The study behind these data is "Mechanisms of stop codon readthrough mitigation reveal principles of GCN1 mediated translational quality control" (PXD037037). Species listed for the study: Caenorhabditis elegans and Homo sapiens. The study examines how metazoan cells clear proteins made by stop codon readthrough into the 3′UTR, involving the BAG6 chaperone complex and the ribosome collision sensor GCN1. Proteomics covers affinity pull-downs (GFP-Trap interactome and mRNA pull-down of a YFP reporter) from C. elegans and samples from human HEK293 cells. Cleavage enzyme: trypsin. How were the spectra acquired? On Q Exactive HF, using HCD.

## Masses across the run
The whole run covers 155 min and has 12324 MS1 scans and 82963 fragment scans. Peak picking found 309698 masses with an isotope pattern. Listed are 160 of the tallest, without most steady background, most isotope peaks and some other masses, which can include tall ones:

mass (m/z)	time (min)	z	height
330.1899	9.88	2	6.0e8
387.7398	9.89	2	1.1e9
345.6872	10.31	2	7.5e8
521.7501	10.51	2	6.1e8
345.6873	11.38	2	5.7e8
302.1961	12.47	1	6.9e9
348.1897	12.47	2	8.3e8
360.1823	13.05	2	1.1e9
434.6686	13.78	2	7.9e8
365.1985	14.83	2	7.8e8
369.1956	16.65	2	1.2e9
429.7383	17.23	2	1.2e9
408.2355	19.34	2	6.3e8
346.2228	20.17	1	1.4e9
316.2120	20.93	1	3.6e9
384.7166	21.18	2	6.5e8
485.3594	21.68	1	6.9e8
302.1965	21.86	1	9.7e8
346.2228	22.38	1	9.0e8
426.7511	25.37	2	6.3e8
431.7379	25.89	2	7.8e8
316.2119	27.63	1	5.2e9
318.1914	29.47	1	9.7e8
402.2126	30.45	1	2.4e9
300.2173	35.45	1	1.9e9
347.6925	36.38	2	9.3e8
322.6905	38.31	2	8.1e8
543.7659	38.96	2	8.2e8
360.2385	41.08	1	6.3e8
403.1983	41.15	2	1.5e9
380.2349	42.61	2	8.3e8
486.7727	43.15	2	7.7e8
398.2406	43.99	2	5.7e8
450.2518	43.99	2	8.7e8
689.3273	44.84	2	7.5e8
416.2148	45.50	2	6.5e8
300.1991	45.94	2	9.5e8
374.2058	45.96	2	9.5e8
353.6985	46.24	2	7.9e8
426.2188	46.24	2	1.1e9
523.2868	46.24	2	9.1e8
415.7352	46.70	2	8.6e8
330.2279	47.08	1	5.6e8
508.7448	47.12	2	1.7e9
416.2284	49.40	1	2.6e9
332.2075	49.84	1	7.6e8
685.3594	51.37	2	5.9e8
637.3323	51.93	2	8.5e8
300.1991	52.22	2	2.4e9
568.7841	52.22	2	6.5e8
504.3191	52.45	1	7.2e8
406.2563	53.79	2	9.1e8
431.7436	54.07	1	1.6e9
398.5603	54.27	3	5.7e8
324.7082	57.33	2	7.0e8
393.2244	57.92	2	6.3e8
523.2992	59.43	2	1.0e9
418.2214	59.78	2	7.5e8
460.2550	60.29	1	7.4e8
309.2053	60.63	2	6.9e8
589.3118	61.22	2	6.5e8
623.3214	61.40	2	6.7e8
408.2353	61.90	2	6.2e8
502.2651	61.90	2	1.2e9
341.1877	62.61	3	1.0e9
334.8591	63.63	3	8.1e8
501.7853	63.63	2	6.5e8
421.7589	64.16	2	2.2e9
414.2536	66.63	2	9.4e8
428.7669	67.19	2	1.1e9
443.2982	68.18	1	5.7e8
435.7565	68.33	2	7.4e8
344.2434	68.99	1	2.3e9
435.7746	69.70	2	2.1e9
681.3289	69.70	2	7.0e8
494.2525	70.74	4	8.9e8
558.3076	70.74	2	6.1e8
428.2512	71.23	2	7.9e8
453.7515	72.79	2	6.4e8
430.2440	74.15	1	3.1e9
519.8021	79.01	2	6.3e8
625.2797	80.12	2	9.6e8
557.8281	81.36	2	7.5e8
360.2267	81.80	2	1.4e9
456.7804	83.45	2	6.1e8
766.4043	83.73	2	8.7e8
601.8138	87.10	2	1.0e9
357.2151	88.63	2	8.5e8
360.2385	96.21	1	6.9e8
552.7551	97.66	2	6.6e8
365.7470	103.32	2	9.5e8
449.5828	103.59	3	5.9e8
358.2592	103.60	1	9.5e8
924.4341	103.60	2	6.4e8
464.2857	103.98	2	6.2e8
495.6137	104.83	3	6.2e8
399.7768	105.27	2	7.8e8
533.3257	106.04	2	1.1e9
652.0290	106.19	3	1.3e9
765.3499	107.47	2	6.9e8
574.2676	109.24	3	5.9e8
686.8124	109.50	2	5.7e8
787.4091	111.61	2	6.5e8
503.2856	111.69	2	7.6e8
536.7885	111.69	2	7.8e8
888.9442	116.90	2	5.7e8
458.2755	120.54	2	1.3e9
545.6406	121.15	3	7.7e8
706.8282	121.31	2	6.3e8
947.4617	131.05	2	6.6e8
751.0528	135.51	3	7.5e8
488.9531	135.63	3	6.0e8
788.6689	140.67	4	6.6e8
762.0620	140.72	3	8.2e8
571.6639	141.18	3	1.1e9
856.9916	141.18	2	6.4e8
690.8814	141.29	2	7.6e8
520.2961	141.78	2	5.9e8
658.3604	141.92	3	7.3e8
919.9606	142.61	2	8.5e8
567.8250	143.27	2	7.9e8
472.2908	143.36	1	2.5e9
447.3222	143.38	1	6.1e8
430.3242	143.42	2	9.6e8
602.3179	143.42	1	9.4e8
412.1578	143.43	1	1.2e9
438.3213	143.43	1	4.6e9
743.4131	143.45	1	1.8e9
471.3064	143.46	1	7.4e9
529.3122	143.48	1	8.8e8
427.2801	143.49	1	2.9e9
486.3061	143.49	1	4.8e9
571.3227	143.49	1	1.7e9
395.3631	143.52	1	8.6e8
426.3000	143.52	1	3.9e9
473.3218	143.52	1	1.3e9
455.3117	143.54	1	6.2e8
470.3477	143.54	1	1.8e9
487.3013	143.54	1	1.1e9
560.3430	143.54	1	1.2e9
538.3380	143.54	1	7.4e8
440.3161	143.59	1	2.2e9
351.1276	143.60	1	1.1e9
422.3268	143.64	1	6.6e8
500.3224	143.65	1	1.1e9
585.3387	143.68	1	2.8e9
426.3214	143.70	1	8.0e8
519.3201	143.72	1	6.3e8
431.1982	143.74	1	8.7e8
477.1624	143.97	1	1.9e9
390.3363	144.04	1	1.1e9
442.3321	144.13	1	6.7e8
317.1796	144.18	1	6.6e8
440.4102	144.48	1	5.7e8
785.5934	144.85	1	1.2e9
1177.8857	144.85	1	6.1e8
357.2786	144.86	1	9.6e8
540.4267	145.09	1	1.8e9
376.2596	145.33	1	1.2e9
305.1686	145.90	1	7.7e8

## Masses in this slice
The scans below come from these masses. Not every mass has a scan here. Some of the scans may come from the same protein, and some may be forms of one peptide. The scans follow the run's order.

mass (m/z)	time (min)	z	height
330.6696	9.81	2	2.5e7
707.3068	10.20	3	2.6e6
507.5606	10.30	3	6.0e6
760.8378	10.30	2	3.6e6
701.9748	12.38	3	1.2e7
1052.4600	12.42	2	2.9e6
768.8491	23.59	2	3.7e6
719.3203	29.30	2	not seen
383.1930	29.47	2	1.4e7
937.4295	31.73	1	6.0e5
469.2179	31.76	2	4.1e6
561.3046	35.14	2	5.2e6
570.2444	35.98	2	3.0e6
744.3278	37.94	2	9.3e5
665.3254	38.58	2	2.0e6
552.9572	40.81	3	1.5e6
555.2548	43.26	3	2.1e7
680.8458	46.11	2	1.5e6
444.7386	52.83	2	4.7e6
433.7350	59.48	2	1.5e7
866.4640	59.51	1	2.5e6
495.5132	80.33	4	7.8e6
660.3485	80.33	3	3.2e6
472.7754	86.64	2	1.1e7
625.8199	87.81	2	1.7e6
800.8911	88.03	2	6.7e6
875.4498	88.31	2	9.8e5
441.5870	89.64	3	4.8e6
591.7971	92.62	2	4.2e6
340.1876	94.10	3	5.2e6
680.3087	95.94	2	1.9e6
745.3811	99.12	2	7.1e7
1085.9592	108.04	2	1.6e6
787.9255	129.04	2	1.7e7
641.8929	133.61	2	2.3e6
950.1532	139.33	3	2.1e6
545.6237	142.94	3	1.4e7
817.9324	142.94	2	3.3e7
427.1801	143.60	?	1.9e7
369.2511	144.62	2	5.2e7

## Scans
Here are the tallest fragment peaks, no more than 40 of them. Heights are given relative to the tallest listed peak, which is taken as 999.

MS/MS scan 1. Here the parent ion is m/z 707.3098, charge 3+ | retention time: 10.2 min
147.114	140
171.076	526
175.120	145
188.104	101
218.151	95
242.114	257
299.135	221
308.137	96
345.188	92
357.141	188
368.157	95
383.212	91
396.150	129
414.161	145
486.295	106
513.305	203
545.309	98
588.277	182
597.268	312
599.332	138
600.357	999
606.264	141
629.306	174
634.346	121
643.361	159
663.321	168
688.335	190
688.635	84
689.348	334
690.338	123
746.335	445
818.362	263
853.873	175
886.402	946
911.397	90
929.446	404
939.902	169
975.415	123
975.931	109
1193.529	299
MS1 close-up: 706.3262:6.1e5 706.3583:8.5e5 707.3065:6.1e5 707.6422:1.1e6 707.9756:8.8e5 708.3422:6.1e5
Peak identities:
175.120 → y1 +R
345.188 → y3 +P[Oxidation]G
629.306 → y6 +P[Oxidation]GN
886.402 → y9 +P[Oxidation]GS
1193.529 → y12 +P[Oxidation]GH
597.268 → y12(2+)
746.335 → y15(2+) +P[Oxidation]GQ
818.362 → y17(2+) +GS
853.873 → y18(2+) +A
911.397 → y19(2+) +D
939.902 → y20(2+) +G
975.415 → y21(2+) +A
171.076 → b2 +GP[Oxidation]
242.114 → b3 +A
299.135 → b4 +G
414.161 → b5 +D
396.150 → b5-18
308.137 → int P[Oxidation]GH
357.141 → int P[Oxidation]AGD
606.264 → int P[Oxidation]GQP[Oxidation]GH
Candidates:
#1 GP[Oxidation]AGDAGSP[Oxidation]GQP[Oxidation]GHP[Oxidation]GSP[Oxidation]GNP[Oxidation]GR [70%]

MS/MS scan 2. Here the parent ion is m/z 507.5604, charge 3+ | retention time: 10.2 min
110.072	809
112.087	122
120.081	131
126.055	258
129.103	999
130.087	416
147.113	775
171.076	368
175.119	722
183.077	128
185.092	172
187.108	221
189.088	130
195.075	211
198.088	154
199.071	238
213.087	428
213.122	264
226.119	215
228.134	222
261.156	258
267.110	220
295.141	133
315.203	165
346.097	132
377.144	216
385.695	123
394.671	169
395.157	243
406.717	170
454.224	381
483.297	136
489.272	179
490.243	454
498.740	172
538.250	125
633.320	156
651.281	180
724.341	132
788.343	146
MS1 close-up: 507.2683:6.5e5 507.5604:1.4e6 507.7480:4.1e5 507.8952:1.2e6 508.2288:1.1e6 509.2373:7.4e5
Peak identities:
147.113 → y1 +K
261.156 → y2 +N
651.281 → y5 +NM[Oxidation]E
788.343 → y6 +H
394.671 → y6(2+)
538.250 → y9(2+) +STV
129.103 → y1-18
130.087 → y1-17
724.341 → y6-64
198.088 → b2-18
199.071 → b2-17
110.072 → Imm-H
Candidates:
#1 QSETSTVHNM[Oxidation]ENK [90%]

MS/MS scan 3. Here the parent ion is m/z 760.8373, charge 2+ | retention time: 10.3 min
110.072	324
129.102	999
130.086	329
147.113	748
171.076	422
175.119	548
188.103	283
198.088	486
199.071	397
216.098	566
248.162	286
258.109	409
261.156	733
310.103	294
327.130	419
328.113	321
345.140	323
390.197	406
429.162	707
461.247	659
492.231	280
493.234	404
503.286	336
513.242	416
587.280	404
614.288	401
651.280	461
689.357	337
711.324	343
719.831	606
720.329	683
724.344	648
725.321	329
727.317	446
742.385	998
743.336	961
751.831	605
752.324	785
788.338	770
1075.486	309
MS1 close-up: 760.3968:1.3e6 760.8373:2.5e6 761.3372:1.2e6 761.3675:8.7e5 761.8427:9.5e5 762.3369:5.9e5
The same neutral mass as scan 2, in a different charge state and at about the same time. The peaks in common include scan 2's y1, y2, y5 and y6.
Peak identities:
147.113 → y1 +K
261.156 → y2 +N
390.197 → y3 +E
651.280 → y5 +NM[Oxidation]
788.338 → y6 +H
1075.486 → y9 +STV
216.098 → b2 +QS
345.140 → b3 +E
129.102 → y1-18
130.086 → y1-17
587.280 → y5-64
198.088 → b2-18
199.071 → b2-17
327.130 → b3-18
328.113 → b3-17
429.162 → b4-17
188.103 → a2
751.831 → parent-18(2+)
752.324 → parent-17(2+)
110.072 → Imm-H
Candidates:
#1 QSETSTVHNM[Oxidation]ENK [99%]

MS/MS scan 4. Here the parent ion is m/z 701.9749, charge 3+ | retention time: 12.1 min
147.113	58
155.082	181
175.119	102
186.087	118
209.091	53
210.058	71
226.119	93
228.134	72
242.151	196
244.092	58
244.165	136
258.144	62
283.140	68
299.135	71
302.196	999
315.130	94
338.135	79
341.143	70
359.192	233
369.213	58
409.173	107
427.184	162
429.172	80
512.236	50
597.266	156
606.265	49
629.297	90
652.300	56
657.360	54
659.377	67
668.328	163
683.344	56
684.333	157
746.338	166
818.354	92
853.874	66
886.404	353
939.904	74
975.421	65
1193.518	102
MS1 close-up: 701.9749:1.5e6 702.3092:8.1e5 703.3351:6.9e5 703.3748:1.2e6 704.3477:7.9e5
Peak identities:
175.119 → y1 +R
629.297 → y6
886.404 → y9 +P[Oxidation]GS
512.236 → y10(2+) +H
1193.518 → y12 +P[Oxidation]G
597.266 → y12(2+)
746.338 → y15(2+) +P[Oxidation]GQ
818.354 → y17(2+) +GS
853.874 → y18(2+) +A
939.904 → y20(2+) +GD
975.421 → y21(2+) +A
155.082 → b2 +GP
226.119 → b3 +A
283.140 → b4 +G
652.300 → y13-18(2+)
244.092 → int AGD
299.135 → int P[Oxidation]GQ
315.130 → int AGDA
341.143 → int PAGD
606.265 → int P[Oxidation]GQP[Oxidation]GH
Candidates:
#1 GPAGDAGSP[Oxidation]GQP[Oxidation]GHP[Oxidation]GSP[Oxidation]GNP[Oxidation]GR [70%]

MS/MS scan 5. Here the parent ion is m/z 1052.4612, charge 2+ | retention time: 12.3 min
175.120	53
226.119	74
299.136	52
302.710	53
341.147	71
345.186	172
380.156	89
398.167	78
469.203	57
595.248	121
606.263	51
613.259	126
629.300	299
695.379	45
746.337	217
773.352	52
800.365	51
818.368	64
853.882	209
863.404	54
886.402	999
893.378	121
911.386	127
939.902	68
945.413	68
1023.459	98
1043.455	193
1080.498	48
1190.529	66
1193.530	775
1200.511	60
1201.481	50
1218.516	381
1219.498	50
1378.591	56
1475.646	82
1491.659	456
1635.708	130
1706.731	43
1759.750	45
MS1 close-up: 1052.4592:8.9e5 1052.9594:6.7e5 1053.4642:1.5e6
Peak identities:
175.120 → y1 +R
345.186 → y3 +P[Oxidation]G
629.300 → y6 +P[Oxidation]GN
773.352 → y8 +GS
886.402 → y9 +P[Oxidation]
1023.459 → y10 +H
1193.530 → y12 +P[Oxidation]G
1491.659 → y15 +P[Oxidation]GQ
746.337 → y15(2+)
1635.708 → y17 +GS
818.368 → y17(2+)
1706.731 → y18 +A
853.882 → y18(2+)
939.902 → y20(2+) +GD
226.119 → b3 +GPA
398.167 → b5 +GD
469.203 → b6 +A
613.259 → b8 +GS
911.386 → b11 +P[Oxidation]GQ
1218.516 → b14 +P[Oxidation]GH
1759.750 → b20
380.156 → b5-18
595.248 → b8-18
893.378 → b11-18
1200.511 → b14-18
1201.481 → b14-17
1043.455 → parent-18(2+)
299.136 → int P[Oxidation]GQ
341.147 → int PAGD
606.263 → int P[Oxidation]GQP[Oxidation]GH
Candidates:
#1 GPAGDAGSP[Oxidation]GQP[Oxidation]GHP[Oxidation]GSP[Oxidation]GNP[Oxidation]GR [75%]

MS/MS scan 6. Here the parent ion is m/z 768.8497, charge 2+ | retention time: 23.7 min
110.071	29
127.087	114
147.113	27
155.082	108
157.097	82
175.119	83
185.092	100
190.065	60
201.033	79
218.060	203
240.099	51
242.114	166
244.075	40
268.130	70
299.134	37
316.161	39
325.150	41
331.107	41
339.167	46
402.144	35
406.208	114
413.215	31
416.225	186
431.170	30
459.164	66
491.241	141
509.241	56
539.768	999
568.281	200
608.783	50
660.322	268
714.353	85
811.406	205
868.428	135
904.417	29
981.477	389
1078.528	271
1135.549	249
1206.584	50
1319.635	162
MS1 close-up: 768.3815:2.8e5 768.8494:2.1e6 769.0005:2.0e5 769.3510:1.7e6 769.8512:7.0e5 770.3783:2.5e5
Peak identities:
175.119 → y1 +R
416.225 → y4 +P[Oxidation]GA
714.353 → y7 +P[Oxidation]GQ
811.406 → y8 +P
406.208 → y8(2+)
868.428 → y9 +G
981.477 → y10 +P[Oxidation]
491.241 → y10(2+)
1078.528 → y11 +P
539.768 → y11(2+)
1135.549 → y12 +G
568.281 → y12(2+)
1206.584 → y13 +A
1319.635 → y14 +P[Oxidation]
660.322 → y14(2+)
218.060 → b2 +GC[Carbamidomethyl]
331.107 → b3 +P[Oxidation]
402.144 → b4 +A
459.164 → b5 +G
190.065 → a2
431.170 → a5
127.087 → int GP-28
155.082 → int GP
157.097 → int P[Oxidation]A-28
185.092 → int P[Oxidation]A
242.114 → int QP[Oxidation]
268.130 → int GPP[Oxidation]
299.134 → int P[Oxidation]GQ
325.150 → int GPP[Oxidation]G
339.167 → int P[Oxidation]AGP
Candidates:
#1 GC[Carbamidomethyl]P[Oxidation]AGPP[Oxidation]GPP[Oxidation]GQP[Oxidation]GAR [75%]

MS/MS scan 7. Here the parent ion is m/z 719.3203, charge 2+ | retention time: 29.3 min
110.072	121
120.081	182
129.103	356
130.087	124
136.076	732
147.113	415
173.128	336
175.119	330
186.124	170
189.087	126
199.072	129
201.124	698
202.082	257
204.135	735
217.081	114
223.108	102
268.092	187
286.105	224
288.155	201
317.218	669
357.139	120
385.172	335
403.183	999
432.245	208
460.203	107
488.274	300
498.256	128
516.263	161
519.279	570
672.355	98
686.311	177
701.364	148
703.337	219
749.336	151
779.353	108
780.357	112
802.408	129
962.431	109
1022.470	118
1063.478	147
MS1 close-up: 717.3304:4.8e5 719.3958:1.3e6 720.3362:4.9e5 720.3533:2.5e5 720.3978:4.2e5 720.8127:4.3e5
Peak identities:
147.113 → y1 +K
204.135 → y2 +G
703.337 → y7
802.408 → y8 +V
962.431 → y9 +C[Carbamidomethyl]
1063.478 → y10 +T
217.081 → b2 +DT
129.103 → y1-18
130.087 → y1-17
186.124 → y2-18
686.311 → y7-17
199.072 → b2-18
286.105 → b3-18
357.139 → b4-18
189.087 → a2
Candidates:
#1 DTSATC[Carbamidomethyl]VAENNAGK [99%]

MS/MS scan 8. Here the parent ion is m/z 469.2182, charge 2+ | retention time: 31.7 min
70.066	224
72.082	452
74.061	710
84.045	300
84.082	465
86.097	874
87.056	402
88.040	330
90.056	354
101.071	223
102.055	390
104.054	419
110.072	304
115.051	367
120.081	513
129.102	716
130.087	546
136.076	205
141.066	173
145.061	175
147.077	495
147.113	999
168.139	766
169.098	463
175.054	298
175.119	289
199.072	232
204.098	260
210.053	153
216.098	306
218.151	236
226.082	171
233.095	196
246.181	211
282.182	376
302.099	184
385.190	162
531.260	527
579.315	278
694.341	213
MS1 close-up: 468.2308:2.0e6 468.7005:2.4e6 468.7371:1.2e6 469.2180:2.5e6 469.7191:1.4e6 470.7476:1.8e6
Peak identities:
147.113 → y1 +K
246.181 → y2 +V
579.315 → y5 +GEF
694.341 → y6 +D
129.102 → y1-18
130.087 → y1-17
226.082 → b2-18
87.056 → a1
216.098 → a2
302.099 → int EDG
72.082 → Imm-V
84.045 → Imm-E-18
84.082 → Imm-K-17
88.040 → Imm-D
102.055 → Imm-E
120.081 → Imm-F
Candidates:
#1 NEDGEFVK [98%]

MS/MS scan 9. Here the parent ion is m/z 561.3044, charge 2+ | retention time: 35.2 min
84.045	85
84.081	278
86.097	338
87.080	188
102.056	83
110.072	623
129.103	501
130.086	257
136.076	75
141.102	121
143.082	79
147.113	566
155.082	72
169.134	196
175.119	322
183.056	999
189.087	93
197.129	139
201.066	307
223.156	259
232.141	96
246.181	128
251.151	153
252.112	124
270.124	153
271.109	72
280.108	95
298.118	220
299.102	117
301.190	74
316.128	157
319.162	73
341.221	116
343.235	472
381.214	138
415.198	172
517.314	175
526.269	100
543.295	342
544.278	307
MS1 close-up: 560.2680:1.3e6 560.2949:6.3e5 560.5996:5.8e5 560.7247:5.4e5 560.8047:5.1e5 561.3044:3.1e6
Peak identities: -
Candidates: no peptide assigned

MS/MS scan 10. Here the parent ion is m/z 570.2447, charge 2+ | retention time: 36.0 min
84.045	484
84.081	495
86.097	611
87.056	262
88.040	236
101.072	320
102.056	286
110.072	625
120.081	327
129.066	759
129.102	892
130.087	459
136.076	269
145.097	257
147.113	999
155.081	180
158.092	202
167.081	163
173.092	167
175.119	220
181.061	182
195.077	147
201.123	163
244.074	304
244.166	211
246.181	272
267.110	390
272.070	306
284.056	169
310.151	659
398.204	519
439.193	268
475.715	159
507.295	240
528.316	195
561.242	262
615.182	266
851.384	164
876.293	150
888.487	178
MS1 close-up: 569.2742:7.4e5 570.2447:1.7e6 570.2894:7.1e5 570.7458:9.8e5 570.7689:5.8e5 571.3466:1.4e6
Peak identities:
147.113 → y1 +K
246.181 → y2 +V
507.295 → y4 +FN
851.384 → y7 +DND
129.102 → y1-18
130.087 → y1-17
272.070 → b2-17
615.182 → b5-18
876.293 → b7-18
101.072 → a1
561.242 → parent-18(2+)
84.045 → Imm-Q-17
84.081 → Imm-K-17
87.056 → Imm-N
88.040 → Imm-D
120.081 → Imm-F
Candidates:
#1 QC[Carbamidomethyl]DNDFNVK [99%]

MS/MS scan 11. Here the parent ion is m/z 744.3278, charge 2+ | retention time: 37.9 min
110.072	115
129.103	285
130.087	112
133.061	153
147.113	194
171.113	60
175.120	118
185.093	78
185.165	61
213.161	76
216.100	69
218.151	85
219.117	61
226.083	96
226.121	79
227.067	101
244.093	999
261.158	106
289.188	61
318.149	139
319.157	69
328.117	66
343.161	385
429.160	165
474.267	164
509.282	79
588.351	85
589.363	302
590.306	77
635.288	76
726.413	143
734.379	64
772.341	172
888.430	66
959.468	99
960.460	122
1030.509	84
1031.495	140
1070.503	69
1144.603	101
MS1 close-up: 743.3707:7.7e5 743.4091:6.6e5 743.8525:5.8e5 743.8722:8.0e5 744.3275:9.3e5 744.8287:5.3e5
Peak identities:
147.113 → y1 +K
261.158 → y2 +N
635.288 → y5 +NME
772.341 → y6 +H
328.117 → b3 +[Gln->pyro-Glu]-QSE
429.160 → b4 +T
129.103 → y1-18
130.087 → y1-17
110.072 → Imm-H
Candidates:
#1 [Gln->pyro-Glu]-QSETSTVHNMENK [99%]

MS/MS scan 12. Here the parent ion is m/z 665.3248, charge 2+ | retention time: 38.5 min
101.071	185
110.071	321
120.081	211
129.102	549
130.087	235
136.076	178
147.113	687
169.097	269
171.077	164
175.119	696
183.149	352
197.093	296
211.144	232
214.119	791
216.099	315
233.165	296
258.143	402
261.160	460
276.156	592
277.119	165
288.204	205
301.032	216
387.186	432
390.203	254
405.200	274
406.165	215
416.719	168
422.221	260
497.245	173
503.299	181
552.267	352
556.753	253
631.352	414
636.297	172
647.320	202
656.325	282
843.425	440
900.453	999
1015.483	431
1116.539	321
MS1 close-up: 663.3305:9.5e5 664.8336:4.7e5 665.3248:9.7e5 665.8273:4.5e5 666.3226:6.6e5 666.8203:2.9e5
Peak identities:
175.119 → y1 +R
288.204 → y2 +L
503.299 → y4 +NT
631.352 → y5 +Q
843.425 → y7 +PD
422.221 → y7(2+)
900.453 → y8 +G
1015.483 → y9 +D
1116.539 → y10 +T
214.119 → b2 +VN
197.093 → b2-17
656.325 → parent-18(2+)
101.071 → Imm-Q
Candidates:
#1 VNTDGPDQNTLR [99%]

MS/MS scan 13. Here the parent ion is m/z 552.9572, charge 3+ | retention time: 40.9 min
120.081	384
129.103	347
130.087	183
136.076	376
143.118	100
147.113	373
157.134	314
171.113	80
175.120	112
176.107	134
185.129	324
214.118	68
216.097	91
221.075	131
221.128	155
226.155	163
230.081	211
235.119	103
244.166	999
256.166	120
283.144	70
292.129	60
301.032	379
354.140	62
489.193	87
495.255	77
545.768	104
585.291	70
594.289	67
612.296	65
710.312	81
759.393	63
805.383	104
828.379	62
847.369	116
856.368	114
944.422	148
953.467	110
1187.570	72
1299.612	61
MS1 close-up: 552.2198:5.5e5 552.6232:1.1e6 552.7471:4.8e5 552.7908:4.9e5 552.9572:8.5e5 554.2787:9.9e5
Peak identities:
147.113 → y1 +K
244.166 → y2 +P
953.467 → y9
545.768 → y10(2+) +H
1187.570 → y11 +P
594.289 → y11(2+)
185.129 → b2 +IA
256.166 → b3 +A
129.103 → y1-18
130.087 → y1-17
226.155 → y2-18
585.291 → y11-18(2+)
157.134 → a2
143.118 → int AV-28
171.113 → int AV
214.118 → int VN
235.119 → int PH
354.140 → int HTD
Candidates:
#1 IAAVNPHGEGIHTDPK via the M+1 peak [90%]

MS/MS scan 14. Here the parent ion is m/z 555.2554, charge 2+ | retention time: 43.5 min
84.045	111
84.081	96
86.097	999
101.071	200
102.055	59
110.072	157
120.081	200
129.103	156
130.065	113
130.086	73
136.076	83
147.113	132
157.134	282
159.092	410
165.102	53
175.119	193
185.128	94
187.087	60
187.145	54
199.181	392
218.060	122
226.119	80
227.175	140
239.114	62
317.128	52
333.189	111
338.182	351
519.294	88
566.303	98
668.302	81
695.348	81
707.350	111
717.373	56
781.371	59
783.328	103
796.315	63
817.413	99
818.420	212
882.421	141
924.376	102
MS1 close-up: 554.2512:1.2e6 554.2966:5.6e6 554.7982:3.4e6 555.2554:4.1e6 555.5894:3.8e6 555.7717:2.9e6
Peak identities: -
Candidates: not identified

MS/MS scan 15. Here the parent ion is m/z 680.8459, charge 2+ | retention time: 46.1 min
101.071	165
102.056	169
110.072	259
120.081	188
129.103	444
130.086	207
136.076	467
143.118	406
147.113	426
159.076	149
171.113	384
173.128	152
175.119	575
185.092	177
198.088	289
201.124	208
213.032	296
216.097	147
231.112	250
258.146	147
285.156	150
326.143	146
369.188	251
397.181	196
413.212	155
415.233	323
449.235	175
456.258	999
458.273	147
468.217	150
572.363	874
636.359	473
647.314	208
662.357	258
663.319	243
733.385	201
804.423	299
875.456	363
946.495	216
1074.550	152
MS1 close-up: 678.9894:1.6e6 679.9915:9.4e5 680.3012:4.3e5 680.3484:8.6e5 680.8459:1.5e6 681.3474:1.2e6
Peak identities:
147.113 → y1 +K
449.235 → y5
662.357 → y8 +AAA
733.385 → y9 +A
804.423 → y10 +A
875.456 → y11 +A
946.495 → y12 +A
1074.550 → y14 +GA
159.076 → b2 +GT
216.097 → b3 +G
129.103 → y1-18
130.086 → y1-17
198.088 → b3-18
326.143 → b5-18
397.181 → b6-18
468.217 → b7-18
285.156 → int AAAA
Candidates:
#1 GTGAGAAAAAAAAGASSK [99%]

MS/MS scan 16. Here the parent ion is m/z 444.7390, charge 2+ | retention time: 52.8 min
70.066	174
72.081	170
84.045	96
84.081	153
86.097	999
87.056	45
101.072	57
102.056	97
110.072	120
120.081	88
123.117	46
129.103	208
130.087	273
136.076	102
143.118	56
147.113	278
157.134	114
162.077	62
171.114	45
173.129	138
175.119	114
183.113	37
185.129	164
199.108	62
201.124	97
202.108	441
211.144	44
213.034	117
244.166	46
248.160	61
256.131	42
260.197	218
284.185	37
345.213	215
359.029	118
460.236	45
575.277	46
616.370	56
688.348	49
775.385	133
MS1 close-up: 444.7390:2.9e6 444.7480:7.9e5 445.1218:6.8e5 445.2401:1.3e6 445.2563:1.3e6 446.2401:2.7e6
Peak identities:
147.113 → y1 +K
248.160 → y2 +T
345.213 → y3 +P
460.236 → y4 +D
575.277 → y5 +D
688.348 → y6 +I
775.385 → y7 +S
201.124 → b2 +IS
129.103 → y1-18
130.087 → y1-17
183.113 → b2-18
173.129 → a2
171.114 → int PT-28
199.108 → int PT
70.066 → Imm-P
84.081 → Imm-K-17
86.097 → Imm-L/I
Candidates:
#1 ISIDDPTK [99%]

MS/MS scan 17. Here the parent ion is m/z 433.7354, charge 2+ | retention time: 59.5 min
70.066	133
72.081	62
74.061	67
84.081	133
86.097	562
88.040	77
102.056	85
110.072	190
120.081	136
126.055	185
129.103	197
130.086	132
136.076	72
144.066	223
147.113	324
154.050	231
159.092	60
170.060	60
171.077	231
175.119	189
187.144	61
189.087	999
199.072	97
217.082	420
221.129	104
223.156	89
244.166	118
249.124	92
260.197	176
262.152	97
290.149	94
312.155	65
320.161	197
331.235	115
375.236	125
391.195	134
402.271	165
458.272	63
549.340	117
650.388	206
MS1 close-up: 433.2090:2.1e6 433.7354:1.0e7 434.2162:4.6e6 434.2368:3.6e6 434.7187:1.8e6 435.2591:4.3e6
Peak identities:
147.113 → y1 +K
260.197 → y2 +L
331.235 → y3 +A
402.271 → y4 +A
549.340 → y5 +F
650.388 → y6 +T
217.082 → b2 +SE
129.103 → y1-18
130.086 → y1-17
199.072 → b2-18
189.087 → a2
221.129 → int TF-28
249.124 → int TF
290.149 → int FAA
320.161 → int TFA
391.195 → int TFAA
74.061 → Imm-T
84.081 → Imm-K-17
86.097 → Imm-L/I
102.056 → Imm-E
120.081 → Imm-F
Candidates:
#1 SETFAALK [99%]

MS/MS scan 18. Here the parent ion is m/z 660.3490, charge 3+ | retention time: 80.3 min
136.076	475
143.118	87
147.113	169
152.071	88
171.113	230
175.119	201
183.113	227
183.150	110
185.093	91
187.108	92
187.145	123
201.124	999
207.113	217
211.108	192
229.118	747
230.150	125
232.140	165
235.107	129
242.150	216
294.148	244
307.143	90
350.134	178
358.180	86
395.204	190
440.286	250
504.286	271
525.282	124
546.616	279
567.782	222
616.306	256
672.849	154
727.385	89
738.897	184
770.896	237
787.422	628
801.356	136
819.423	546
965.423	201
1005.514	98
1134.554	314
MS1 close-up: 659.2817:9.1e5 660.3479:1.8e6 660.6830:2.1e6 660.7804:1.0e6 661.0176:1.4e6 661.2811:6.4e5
Peak identities:
147.113 → y1 +K
294.148 → y2 +M[Oxidation]
504.286 → y4 +PI
727.385 → y12(2+)
770.896 → y13(2+) +S
819.423 → y14(2+) +P
546.616 → y14(3+)
229.118 → b2 +EV
230.150 → y2-64
440.286 → y4-64
616.306 → y5-17
738.897 → y13-64(2+)
787.422 → y14-64(2+)
211.108 → b2-18
201.124 → a2
358.180 → int PIM[Oxidation]
Candidates:
#1 EVLPSGELRVEHEPIM[Oxidation]K [90%]

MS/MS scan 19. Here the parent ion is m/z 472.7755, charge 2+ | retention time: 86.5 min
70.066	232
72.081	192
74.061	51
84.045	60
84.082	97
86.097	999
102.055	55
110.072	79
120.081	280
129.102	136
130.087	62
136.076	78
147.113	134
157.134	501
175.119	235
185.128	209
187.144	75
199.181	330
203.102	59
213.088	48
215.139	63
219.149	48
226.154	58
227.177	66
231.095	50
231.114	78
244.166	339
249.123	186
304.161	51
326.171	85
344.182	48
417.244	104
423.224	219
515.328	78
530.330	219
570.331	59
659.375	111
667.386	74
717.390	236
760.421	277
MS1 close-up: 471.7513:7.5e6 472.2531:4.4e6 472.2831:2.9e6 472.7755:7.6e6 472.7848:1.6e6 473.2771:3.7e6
Peak identities:
175.119 → y1 +R
304.161 → y2 +E
417.244 → y3 +I
530.330 → y4 +L
659.375 → y5 +E
760.421 → y6 +T
185.128 → b2 +AL
157.134 → a2
187.144 → int LT-28
199.181 → int LI-28
203.102 → int TE-28
213.088 → int TE-18
215.139 → int LT
227.177 → int LI
231.095 → int TE
326.171 → int LTE-18
344.182 → int LTE
74.061 → Imm-T
84.045 → Imm-E-18
86.097 → Imm-L/I
102.055 → Imm-E
Candidates:
#1 ALTELIER [99%]

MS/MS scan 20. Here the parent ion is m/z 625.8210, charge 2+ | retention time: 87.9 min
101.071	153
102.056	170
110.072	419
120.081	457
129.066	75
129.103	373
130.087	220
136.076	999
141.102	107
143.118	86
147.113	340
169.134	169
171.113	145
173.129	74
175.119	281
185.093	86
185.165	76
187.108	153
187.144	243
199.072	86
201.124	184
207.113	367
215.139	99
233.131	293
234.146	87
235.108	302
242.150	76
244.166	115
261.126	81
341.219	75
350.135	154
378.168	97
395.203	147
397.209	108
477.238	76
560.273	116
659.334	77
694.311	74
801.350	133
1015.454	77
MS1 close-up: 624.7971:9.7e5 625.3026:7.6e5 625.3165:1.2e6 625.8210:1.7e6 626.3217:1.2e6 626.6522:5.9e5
Peak identities:
147.113 → y1 +K
234.146 → y2 +S
397.209 → y3 +Y
560.273 → y4 +Y
659.334 → y5 +V
215.139 → b2 +IT
129.103 → y1-18
130.087 → y1-17
187.144 → a2
378.168 → int DYV
477.238 → int DYVV
136.076 → Imm-Y
Candidates:
#1 ITDYVVYYSK [99%]

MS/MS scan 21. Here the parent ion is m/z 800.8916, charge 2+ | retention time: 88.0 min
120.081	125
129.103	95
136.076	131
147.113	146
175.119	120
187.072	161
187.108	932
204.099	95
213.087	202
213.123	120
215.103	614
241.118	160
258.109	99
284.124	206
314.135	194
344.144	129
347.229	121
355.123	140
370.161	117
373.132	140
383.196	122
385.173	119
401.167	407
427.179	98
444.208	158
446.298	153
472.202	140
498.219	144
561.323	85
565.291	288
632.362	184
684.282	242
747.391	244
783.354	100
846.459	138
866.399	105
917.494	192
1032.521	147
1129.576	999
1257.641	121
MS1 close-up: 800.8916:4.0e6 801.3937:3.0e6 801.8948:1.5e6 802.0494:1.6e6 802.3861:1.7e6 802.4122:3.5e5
Peak identities:
147.113 → y1 +K
347.229 → y3 +TV
446.298 → y4 +V
561.323 → y5 +D
632.362 → y6 +A
747.391 → y7 +D
846.459 → y8 +V
917.494 → y9 +A
1032.521 → y10 +D
1129.576 → y11 +P
565.291 → y11(2+)
1257.641 → y13 +GA
215.103 → b2 +DV
344.144 → b3 +E
401.167 → b4 +G
472.202 → b5 +A
684.282 → b7 +PD
129.103 → y1-18
187.108 → a2
444.208 → a5
187.072 → int EG
213.087 → int PD
258.109 → int EGA
284.124 → int APD
383.196 → int PDAV
498.219 → int PDAVD
Candidates:
#1 DVEGAPDAVDADVTVK [99%]

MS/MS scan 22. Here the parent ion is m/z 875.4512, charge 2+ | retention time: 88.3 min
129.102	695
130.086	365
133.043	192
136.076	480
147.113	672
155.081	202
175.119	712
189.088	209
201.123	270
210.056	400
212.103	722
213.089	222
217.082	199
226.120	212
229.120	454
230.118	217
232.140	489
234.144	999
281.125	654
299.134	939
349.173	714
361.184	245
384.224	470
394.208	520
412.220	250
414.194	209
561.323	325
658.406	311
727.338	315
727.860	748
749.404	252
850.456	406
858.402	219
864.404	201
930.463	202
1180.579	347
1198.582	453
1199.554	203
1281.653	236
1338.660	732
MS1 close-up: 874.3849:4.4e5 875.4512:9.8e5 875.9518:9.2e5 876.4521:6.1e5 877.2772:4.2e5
Peak identities:
147.113 → y1 +K
234.144 → y2 +S
349.173 → y3 +D
561.323 → y5 +LV
749.404 → y7 +ST
850.456 → y8 +T
1281.653 → y13
1338.660 → y14 +G
155.081 → b2 +PG
212.103 → b3 +G
299.134 → b4 +S
412.220 → b5 +I
129.102 → y1-18
130.086 → y1-17
281.125 → b4-18
394.208 → b5-18
384.224 → a5
189.088 → int TS
201.123 → int SI
Candidates:
#1 PGGSIGTGSSVTSTLVDSK [99%]

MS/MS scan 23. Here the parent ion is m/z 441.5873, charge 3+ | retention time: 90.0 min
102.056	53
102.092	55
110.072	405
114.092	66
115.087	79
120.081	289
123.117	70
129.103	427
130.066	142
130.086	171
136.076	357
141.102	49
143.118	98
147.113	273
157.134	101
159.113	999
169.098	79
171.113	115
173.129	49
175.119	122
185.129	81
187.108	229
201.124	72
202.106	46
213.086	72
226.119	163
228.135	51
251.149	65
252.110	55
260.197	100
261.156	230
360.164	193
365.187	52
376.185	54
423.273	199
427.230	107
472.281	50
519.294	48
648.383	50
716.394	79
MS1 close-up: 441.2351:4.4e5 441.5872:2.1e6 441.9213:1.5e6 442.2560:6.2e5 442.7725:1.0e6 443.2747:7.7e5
Peak identities:
147.113 → y1 +K
261.156 → y2 +N
376.185 → y3 +D
716.394 → y6 +NLI
427.230 → y7(2+) +H
519.294 → y9(2+) +AL
187.108 → b2 +SV
129.103 → y1-18
130.086 → y1-17
169.098 → b2-18
159.113 → a2
143.118 → int VA-28
157.134 → int AL-28
171.113 → int VA
185.129 → int AL
228.135 → int NL
251.149 → int LH
252.110 → int HN
110.072 → Imm-H
Candidates:
#1 SVVALHNLIDNK [99%]

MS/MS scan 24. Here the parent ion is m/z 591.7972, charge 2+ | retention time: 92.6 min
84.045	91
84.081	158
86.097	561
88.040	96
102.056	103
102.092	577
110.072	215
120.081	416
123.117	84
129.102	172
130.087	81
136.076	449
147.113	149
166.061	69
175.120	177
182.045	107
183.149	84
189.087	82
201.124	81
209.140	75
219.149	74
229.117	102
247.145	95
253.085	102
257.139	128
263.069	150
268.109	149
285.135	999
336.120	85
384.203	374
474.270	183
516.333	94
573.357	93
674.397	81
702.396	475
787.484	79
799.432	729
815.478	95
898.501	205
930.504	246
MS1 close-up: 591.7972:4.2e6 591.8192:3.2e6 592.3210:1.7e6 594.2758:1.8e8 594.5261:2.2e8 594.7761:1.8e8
Peak identities:
253.085 → y2 +M[Oxidation]S
516.333 → b4
573.357 → b5 +G
702.396 → b6 +E
815.478 → b7 +I
930.504 → b8 +D
88.040 → y1-18
189.087 → y2-64
674.397 → a6
787.484 → a7
84.045 → Imm-E-18
86.097 → Imm-L/I
102.056 → Imm-E
120.081 → Imm-F
Candidates:
#1 RVFLGEIDM[Oxidation]S [99%]

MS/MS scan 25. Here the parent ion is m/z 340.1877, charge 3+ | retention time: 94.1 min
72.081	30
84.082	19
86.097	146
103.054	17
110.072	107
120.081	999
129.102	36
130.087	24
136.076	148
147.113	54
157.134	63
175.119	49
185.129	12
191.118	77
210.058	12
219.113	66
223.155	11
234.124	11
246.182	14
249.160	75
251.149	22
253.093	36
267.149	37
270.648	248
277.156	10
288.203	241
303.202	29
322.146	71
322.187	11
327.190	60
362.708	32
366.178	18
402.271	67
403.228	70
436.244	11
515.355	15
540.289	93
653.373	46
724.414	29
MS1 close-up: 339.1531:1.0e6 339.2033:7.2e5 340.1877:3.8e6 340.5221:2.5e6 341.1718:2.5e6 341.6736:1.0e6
Peak identities:
175.119 → y1 +R
288.203 → y2 +L
403.228 → y3 +D
540.289 → y4 +H
270.648 → y4(2+)
653.373 → y5 +L
327.190 → y5(2+)
724.414 → y6 +A
362.708 → y6(2+)
436.244 → y7(2+) +F
366.178 → b3 +FFA
267.149 → a2
157.134 → int AL-28
185.129 → int AL
191.118 → int FA-28
219.113 → int FA
223.155 → int LH-28
251.149 → int LH
253.093 → int HD
322.187 → int ALH
86.097 → Imm-L/I
110.072 → Imm-H
120.081 → Imm-F
Candidates:
#1 FFALHDLR [99%]

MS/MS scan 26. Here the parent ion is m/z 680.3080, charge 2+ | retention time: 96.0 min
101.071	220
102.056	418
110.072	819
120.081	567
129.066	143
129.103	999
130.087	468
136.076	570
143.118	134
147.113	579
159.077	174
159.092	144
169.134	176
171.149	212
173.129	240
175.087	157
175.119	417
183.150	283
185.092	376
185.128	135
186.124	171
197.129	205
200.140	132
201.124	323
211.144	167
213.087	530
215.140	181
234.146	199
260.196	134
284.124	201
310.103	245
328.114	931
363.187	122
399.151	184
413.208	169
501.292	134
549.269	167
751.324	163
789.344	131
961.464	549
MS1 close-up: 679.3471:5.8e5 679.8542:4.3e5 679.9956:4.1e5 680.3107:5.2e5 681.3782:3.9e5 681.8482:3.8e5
Peak identities:
147.113 → y1 +K
234.146 → y2 +S
363.187 → y3 +E
549.269 → y4 +W
751.324 → y6 +SD
961.464 → y8 +PL
213.087 → b2 +DP
328.114 → b3 +D
399.151 → b4 +A
129.103 → y1-18
130.087 → y1-17
310.103 → b3-18
185.092 → a2
284.124 → int PDA
102.056 → Imm-E
159.092 → Imm-W
Candidates:
#1 DPDAPLSDWESK [99%]

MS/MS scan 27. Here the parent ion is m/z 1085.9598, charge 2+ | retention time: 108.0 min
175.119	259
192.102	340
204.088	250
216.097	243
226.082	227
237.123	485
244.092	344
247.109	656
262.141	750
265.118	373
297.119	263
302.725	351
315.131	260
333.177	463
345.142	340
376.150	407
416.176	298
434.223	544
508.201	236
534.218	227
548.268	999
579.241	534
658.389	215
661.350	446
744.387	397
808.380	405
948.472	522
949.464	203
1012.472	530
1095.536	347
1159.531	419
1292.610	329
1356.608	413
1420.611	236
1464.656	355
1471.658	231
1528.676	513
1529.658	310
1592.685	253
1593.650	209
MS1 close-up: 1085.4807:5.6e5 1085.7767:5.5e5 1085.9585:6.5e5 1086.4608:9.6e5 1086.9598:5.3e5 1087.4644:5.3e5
Peak identities:
262.141 → y2 +DK
333.177 → y3 +A
434.223 → y4 +T
548.268 → y5 +N
661.350 → y6 +I
808.380 → y7 +M[Oxidation]
1012.472 → y9 +GF
1159.531 → y10 +F
1420.611 → y13 +GGM[Oxidation]
1592.685 → y15 +GD
265.118 → b2 +YT
508.201 → b4 +EN
579.241 → b5 +A
744.387 → y7-64
948.472 → y9-64
1528.676 → y15-64
247.109 → b2-18
376.150 → b3-18
237.123 → a2
216.097 → int NT
226.082 → int EN-18
244.092 → int EN
297.119 → int ENA-18
315.131 → int ENA
345.142 → int TEN
416.176 → int TENA
Candidates:
#1 YTENAGDGGM[Oxidation]FGFM[Oxidation]INTADK [99%]

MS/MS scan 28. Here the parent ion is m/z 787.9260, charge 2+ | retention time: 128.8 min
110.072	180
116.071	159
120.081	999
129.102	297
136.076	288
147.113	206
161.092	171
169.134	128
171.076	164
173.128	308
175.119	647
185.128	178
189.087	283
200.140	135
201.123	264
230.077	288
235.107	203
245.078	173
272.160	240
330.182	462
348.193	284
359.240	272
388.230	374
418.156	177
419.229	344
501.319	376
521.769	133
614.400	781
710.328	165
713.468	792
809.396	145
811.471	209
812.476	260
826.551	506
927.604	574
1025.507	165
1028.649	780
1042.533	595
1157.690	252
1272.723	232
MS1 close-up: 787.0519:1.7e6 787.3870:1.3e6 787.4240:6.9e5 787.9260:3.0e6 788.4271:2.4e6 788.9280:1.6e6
Peak identities:
175.119 → y1 +R
388.230 → y3 +NV
501.319 → y4 +L
614.400 → y5 +L
713.468 → y6 +V
826.551 → y7 +L
927.604 → y8 +T
1028.649 → y9 +T
1157.690 → y10 +E
1272.723 → y11 +D
189.087 → b2 +ST
418.156 → b4 +ND
171.076 → b2-18
161.092 → a2
230.077 → int ND
245.078 → int DE
Candidates:
#1 STNDETTLVLLNVR [99%]

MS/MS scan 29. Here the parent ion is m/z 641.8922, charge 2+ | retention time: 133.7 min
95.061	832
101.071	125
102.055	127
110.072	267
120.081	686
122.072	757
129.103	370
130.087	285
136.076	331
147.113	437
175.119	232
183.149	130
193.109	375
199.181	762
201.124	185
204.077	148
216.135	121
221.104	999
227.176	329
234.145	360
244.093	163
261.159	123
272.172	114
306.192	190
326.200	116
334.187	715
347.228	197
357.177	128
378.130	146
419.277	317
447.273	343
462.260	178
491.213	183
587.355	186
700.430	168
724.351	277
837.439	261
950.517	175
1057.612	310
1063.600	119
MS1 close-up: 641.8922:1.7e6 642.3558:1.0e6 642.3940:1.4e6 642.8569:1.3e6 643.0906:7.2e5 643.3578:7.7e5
Peak identities:
175.119 → y1 +R
272.172 → y2 +P
587.355 → y5 +LTT
700.430 → y6 +L
227.176 → b2 +LI
199.181 → a2
102.055 → Imm-E
Candidates:
#1 LIENLLLTTPR [90%]

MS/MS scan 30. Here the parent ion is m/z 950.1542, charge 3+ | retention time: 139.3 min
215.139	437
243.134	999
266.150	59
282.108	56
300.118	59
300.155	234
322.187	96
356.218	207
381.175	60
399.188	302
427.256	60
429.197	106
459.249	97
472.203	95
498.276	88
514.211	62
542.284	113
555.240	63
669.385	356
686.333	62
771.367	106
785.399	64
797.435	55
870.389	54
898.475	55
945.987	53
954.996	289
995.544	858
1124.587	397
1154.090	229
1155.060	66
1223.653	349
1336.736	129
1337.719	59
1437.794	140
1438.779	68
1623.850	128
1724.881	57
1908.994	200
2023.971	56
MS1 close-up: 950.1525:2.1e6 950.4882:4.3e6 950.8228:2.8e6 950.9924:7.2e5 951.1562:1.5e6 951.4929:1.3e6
Peak identities:
322.187 → y2 +FR
459.249 → y3 +H
669.385 → y5 +PI
797.435 → y6 +Q
995.544 → y8 +PT
498.276 → y8(2+)
1124.587 → y9 +E
1223.653 → y10 +V
1336.736 → y11 +I
1437.794 → y12 +T
1623.850 → y14 +GE
1908.994 → y17 +PST
954.996 → y17(2+)
1154.090 → y21(2+)
243.134 → b2 +LE
356.218 → b3 +I
427.256 → b4 +A
542.284 → b5 +D
1724.881 → b17
945.987 → y17-18(2+)
215.139 → a2
282.108 → int DPS-18
300.118 → int DPS
300.155 → int IAD
399.188 → int DPSV
429.197 → int EIAD
472.203 → int PSTGE
Candidates:
#1 LEIADPSVDPSTGETIVEPTQPIHFR [99%]

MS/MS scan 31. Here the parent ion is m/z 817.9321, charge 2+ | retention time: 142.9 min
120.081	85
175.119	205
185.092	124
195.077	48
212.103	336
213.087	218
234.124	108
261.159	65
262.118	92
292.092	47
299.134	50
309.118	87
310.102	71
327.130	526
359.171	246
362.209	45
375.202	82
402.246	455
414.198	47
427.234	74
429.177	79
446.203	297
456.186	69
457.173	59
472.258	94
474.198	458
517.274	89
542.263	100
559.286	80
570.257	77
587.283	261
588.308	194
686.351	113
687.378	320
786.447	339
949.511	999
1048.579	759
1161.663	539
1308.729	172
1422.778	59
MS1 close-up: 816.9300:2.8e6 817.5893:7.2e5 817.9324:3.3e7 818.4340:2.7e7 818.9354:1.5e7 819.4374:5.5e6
Peak identities:
175.119 → y1 +R
402.246 → y3 +QV
517.274 → y4 +D
588.308 → y5 +A
687.378 → y6 +V
786.447 → y7 +V
949.511 → y8 +Y
1048.579 → y9 +V
1161.663 → y10 +L
1308.729 → y11 +F
1422.778 → y12 +N
213.087 → b2 +DP
327.130 → b3 +N
474.198 → b4 +F
587.283 → b5 +L
686.351 → b6 +V
195.077 → b2-18
309.118 → b3-18
310.102 → b3-17
456.186 → b4-18
457.173 → b4-17
570.257 → b5-17
185.092 → a2
299.134 → a3
446.203 → a4
559.286 → a5
212.103 → int PN
234.124 → int NF-28
261.159 → int FL
262.118 → int NF
359.171 → int PNF
362.209 → int VYV
375.202 → int NFL
414.198 → int VADQ
472.258 → int PNFL
120.081 → Imm-F
Candidates:
#1 DPNFLVYVVADQVR [99%]

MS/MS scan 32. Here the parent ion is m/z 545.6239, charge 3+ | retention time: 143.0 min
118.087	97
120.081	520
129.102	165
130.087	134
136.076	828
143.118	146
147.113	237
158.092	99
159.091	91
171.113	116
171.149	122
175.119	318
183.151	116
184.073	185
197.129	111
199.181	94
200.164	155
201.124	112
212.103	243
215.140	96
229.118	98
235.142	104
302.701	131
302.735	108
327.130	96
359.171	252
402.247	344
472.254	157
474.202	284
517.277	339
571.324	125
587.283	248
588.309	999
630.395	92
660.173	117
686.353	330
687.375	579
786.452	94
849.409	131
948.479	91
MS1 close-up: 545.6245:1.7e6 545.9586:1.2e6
The same neutral mass as scan 31, in a different charge state and at about the same time. Recurring here: that scan's b5, b6, y1, y3, y4, y5, y6 and y7.
Peak identities:
175.119 → y1 +R
402.247 → y3 +QV
517.277 → y4 +D
588.309 → y5 +A
687.375 → y6 +V
786.452 → y7 +V
327.130 → b3 +DPN
474.202 → b4 +F
587.283 → b5 +L
686.353 → b6 +V
849.409 → b7 +Y
948.479 → b8 +V
158.092 → y1-17
143.118 → int VA-28
171.113 → int VA
212.103 → int PN
359.171 → int PNF
472.254 → int PNFL
571.324 → int PNFLV
120.081 → Imm-F
136.076 → Imm-Y
Candidates:
#1 DPNFLVYVVADQVR [99%]

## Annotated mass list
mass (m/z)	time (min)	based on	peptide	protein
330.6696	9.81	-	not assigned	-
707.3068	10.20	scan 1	GP[Oxidation]AGDAGSP[Oxidation]GQP[Oxidation]GHP[Oxidation]GSP[Oxidation]GNP[Oxidation]GR (uncertain)	col-143, if the peptide is right
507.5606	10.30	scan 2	QSETSTVHNM[Oxidation]ENK	penr-1
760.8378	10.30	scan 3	QSETSTVHNM[Oxidation]ENK	penr-1
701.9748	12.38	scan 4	GPAGDAGSP[Oxidation]GQP[Oxidation]GHP[Oxidation]GSP[Oxidation]GNP[Oxidation]GR (uncertain)	col-143, if the peptide is right
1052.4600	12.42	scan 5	GPAGDAGSP[Oxidation]GQP[Oxidation]GHP[Oxidation]GSP[Oxidation]GNP[Oxidation]GR (uncertain)	col-143, if the peptide is right
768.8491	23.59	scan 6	GC[Carbamidomethyl]P[Oxidation]AGPP[Oxidation]GPP[Oxidation]GQP[Oxidation]GAR (uncertain)	col-143, if the peptide is right
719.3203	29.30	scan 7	DTSATC[Carbamidomethyl]VAENNAGK	dig-1
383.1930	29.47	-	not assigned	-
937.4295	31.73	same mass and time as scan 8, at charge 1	NEDGEFVK	dig-1
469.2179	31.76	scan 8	NEDGEFVK	dig-1
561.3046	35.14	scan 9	not assigned	-
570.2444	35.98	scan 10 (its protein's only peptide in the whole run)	QC[Carbamidomethyl]DNDFNVK	nspg-14 (rests on one peptide)
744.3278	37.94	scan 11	[Gln->pyro-Glu]-QSETSTVHNMENK	penr-1
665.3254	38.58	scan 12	VNTDGPDQNTLR	dig-1
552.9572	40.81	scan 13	IAAVNPHGEGIHTDPK via the M+1 peak	dig-1
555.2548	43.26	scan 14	not assigned	-
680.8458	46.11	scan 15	GTGAGAAAAAAAAGASSK	pad-1
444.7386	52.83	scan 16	ISIDDPTK	dig-1
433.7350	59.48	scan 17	SETFAALK	penr-1
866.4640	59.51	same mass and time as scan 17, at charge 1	SETFAALK	penr-1
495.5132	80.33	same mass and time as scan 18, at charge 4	EVLPSGELRVEHEPIM[Oxidation]K	Mitochondrial import inner membrane translocase subunit Tim21 (O62198)
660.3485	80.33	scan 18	EVLPSGELRVEHEPIM[Oxidation]K	Mitochondrial import inner membrane translocase subunit Tim21 (O62198)
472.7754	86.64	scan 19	ALTELIER	tac-1
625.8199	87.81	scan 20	ITDYVVYYSK	dig-1
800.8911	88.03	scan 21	DVEGAPDAVDADVTVK	Mitochondrial import inner membrane translocase subunit Tim21 (O62198)
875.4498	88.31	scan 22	PGGSIGTGSSVTSTLVDSK	pad-1
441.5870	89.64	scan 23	SVVALHNLIDNK	rpn-8
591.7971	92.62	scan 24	RVFLGEIDM[Oxidation]S	snrp-40.1
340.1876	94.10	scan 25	FFALHDLR	npp-22
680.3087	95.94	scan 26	DPDAPLSDWESK	dig-1
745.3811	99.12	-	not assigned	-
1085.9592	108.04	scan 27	YTENAGDGGM[Oxidation]FGFM[Oxidation]INTADK	C34H4.1
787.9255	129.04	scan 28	STNDETTLVLLNVR	C34H4.1
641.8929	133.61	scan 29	LIENLLLTTPR	dig-1
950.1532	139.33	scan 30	LEIADPSVDPSTGETIVEPTQPIHFR	dig-1
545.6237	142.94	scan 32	DPNFLVYVVADQVR	C34H4.1
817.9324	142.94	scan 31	DPNFLVYVVADQVR	C34H4.1
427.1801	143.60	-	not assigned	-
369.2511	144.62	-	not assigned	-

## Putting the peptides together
- Scans 2, 3, 11 and 17: 2 peptides of HMG box domain-containing protein (penr-1, O16487). These scans cover residues 20-27 and 90-102 of its 317 residues.
- Scans 7, 8, 12, 13, 16, 20, 26, 29 and 30: 9 peptides of Mesocentin (dig-1, Q09165). These scans cover residues 345-356, 812-833, 887-912, 1070-1085, 1259-1272, 1758-1765, 4762-4772 and 6947-6954 of its 13100 residues.
- Scans 15 and 22: 2 peptides of Protein pad-1 (pad-1, Q9XW10). These scans cover residues 1155-1172 and 1986-2004 of its 2417 residues.
- Scans 18 and 21: 2 peptides of Mitochondrial import inner membrane translocase subunit Tim21 (CELE_F32A11.1, O62198). These scans cover residues 89-105 and 155-170 of its 319 residues.
- Scans 27, 28, 31 and 32: 3 peptides of Amine oxidase (C34H4.1, O45144). These scans cover residues 121-134, 139-152 and 278-297 of its 397 residues.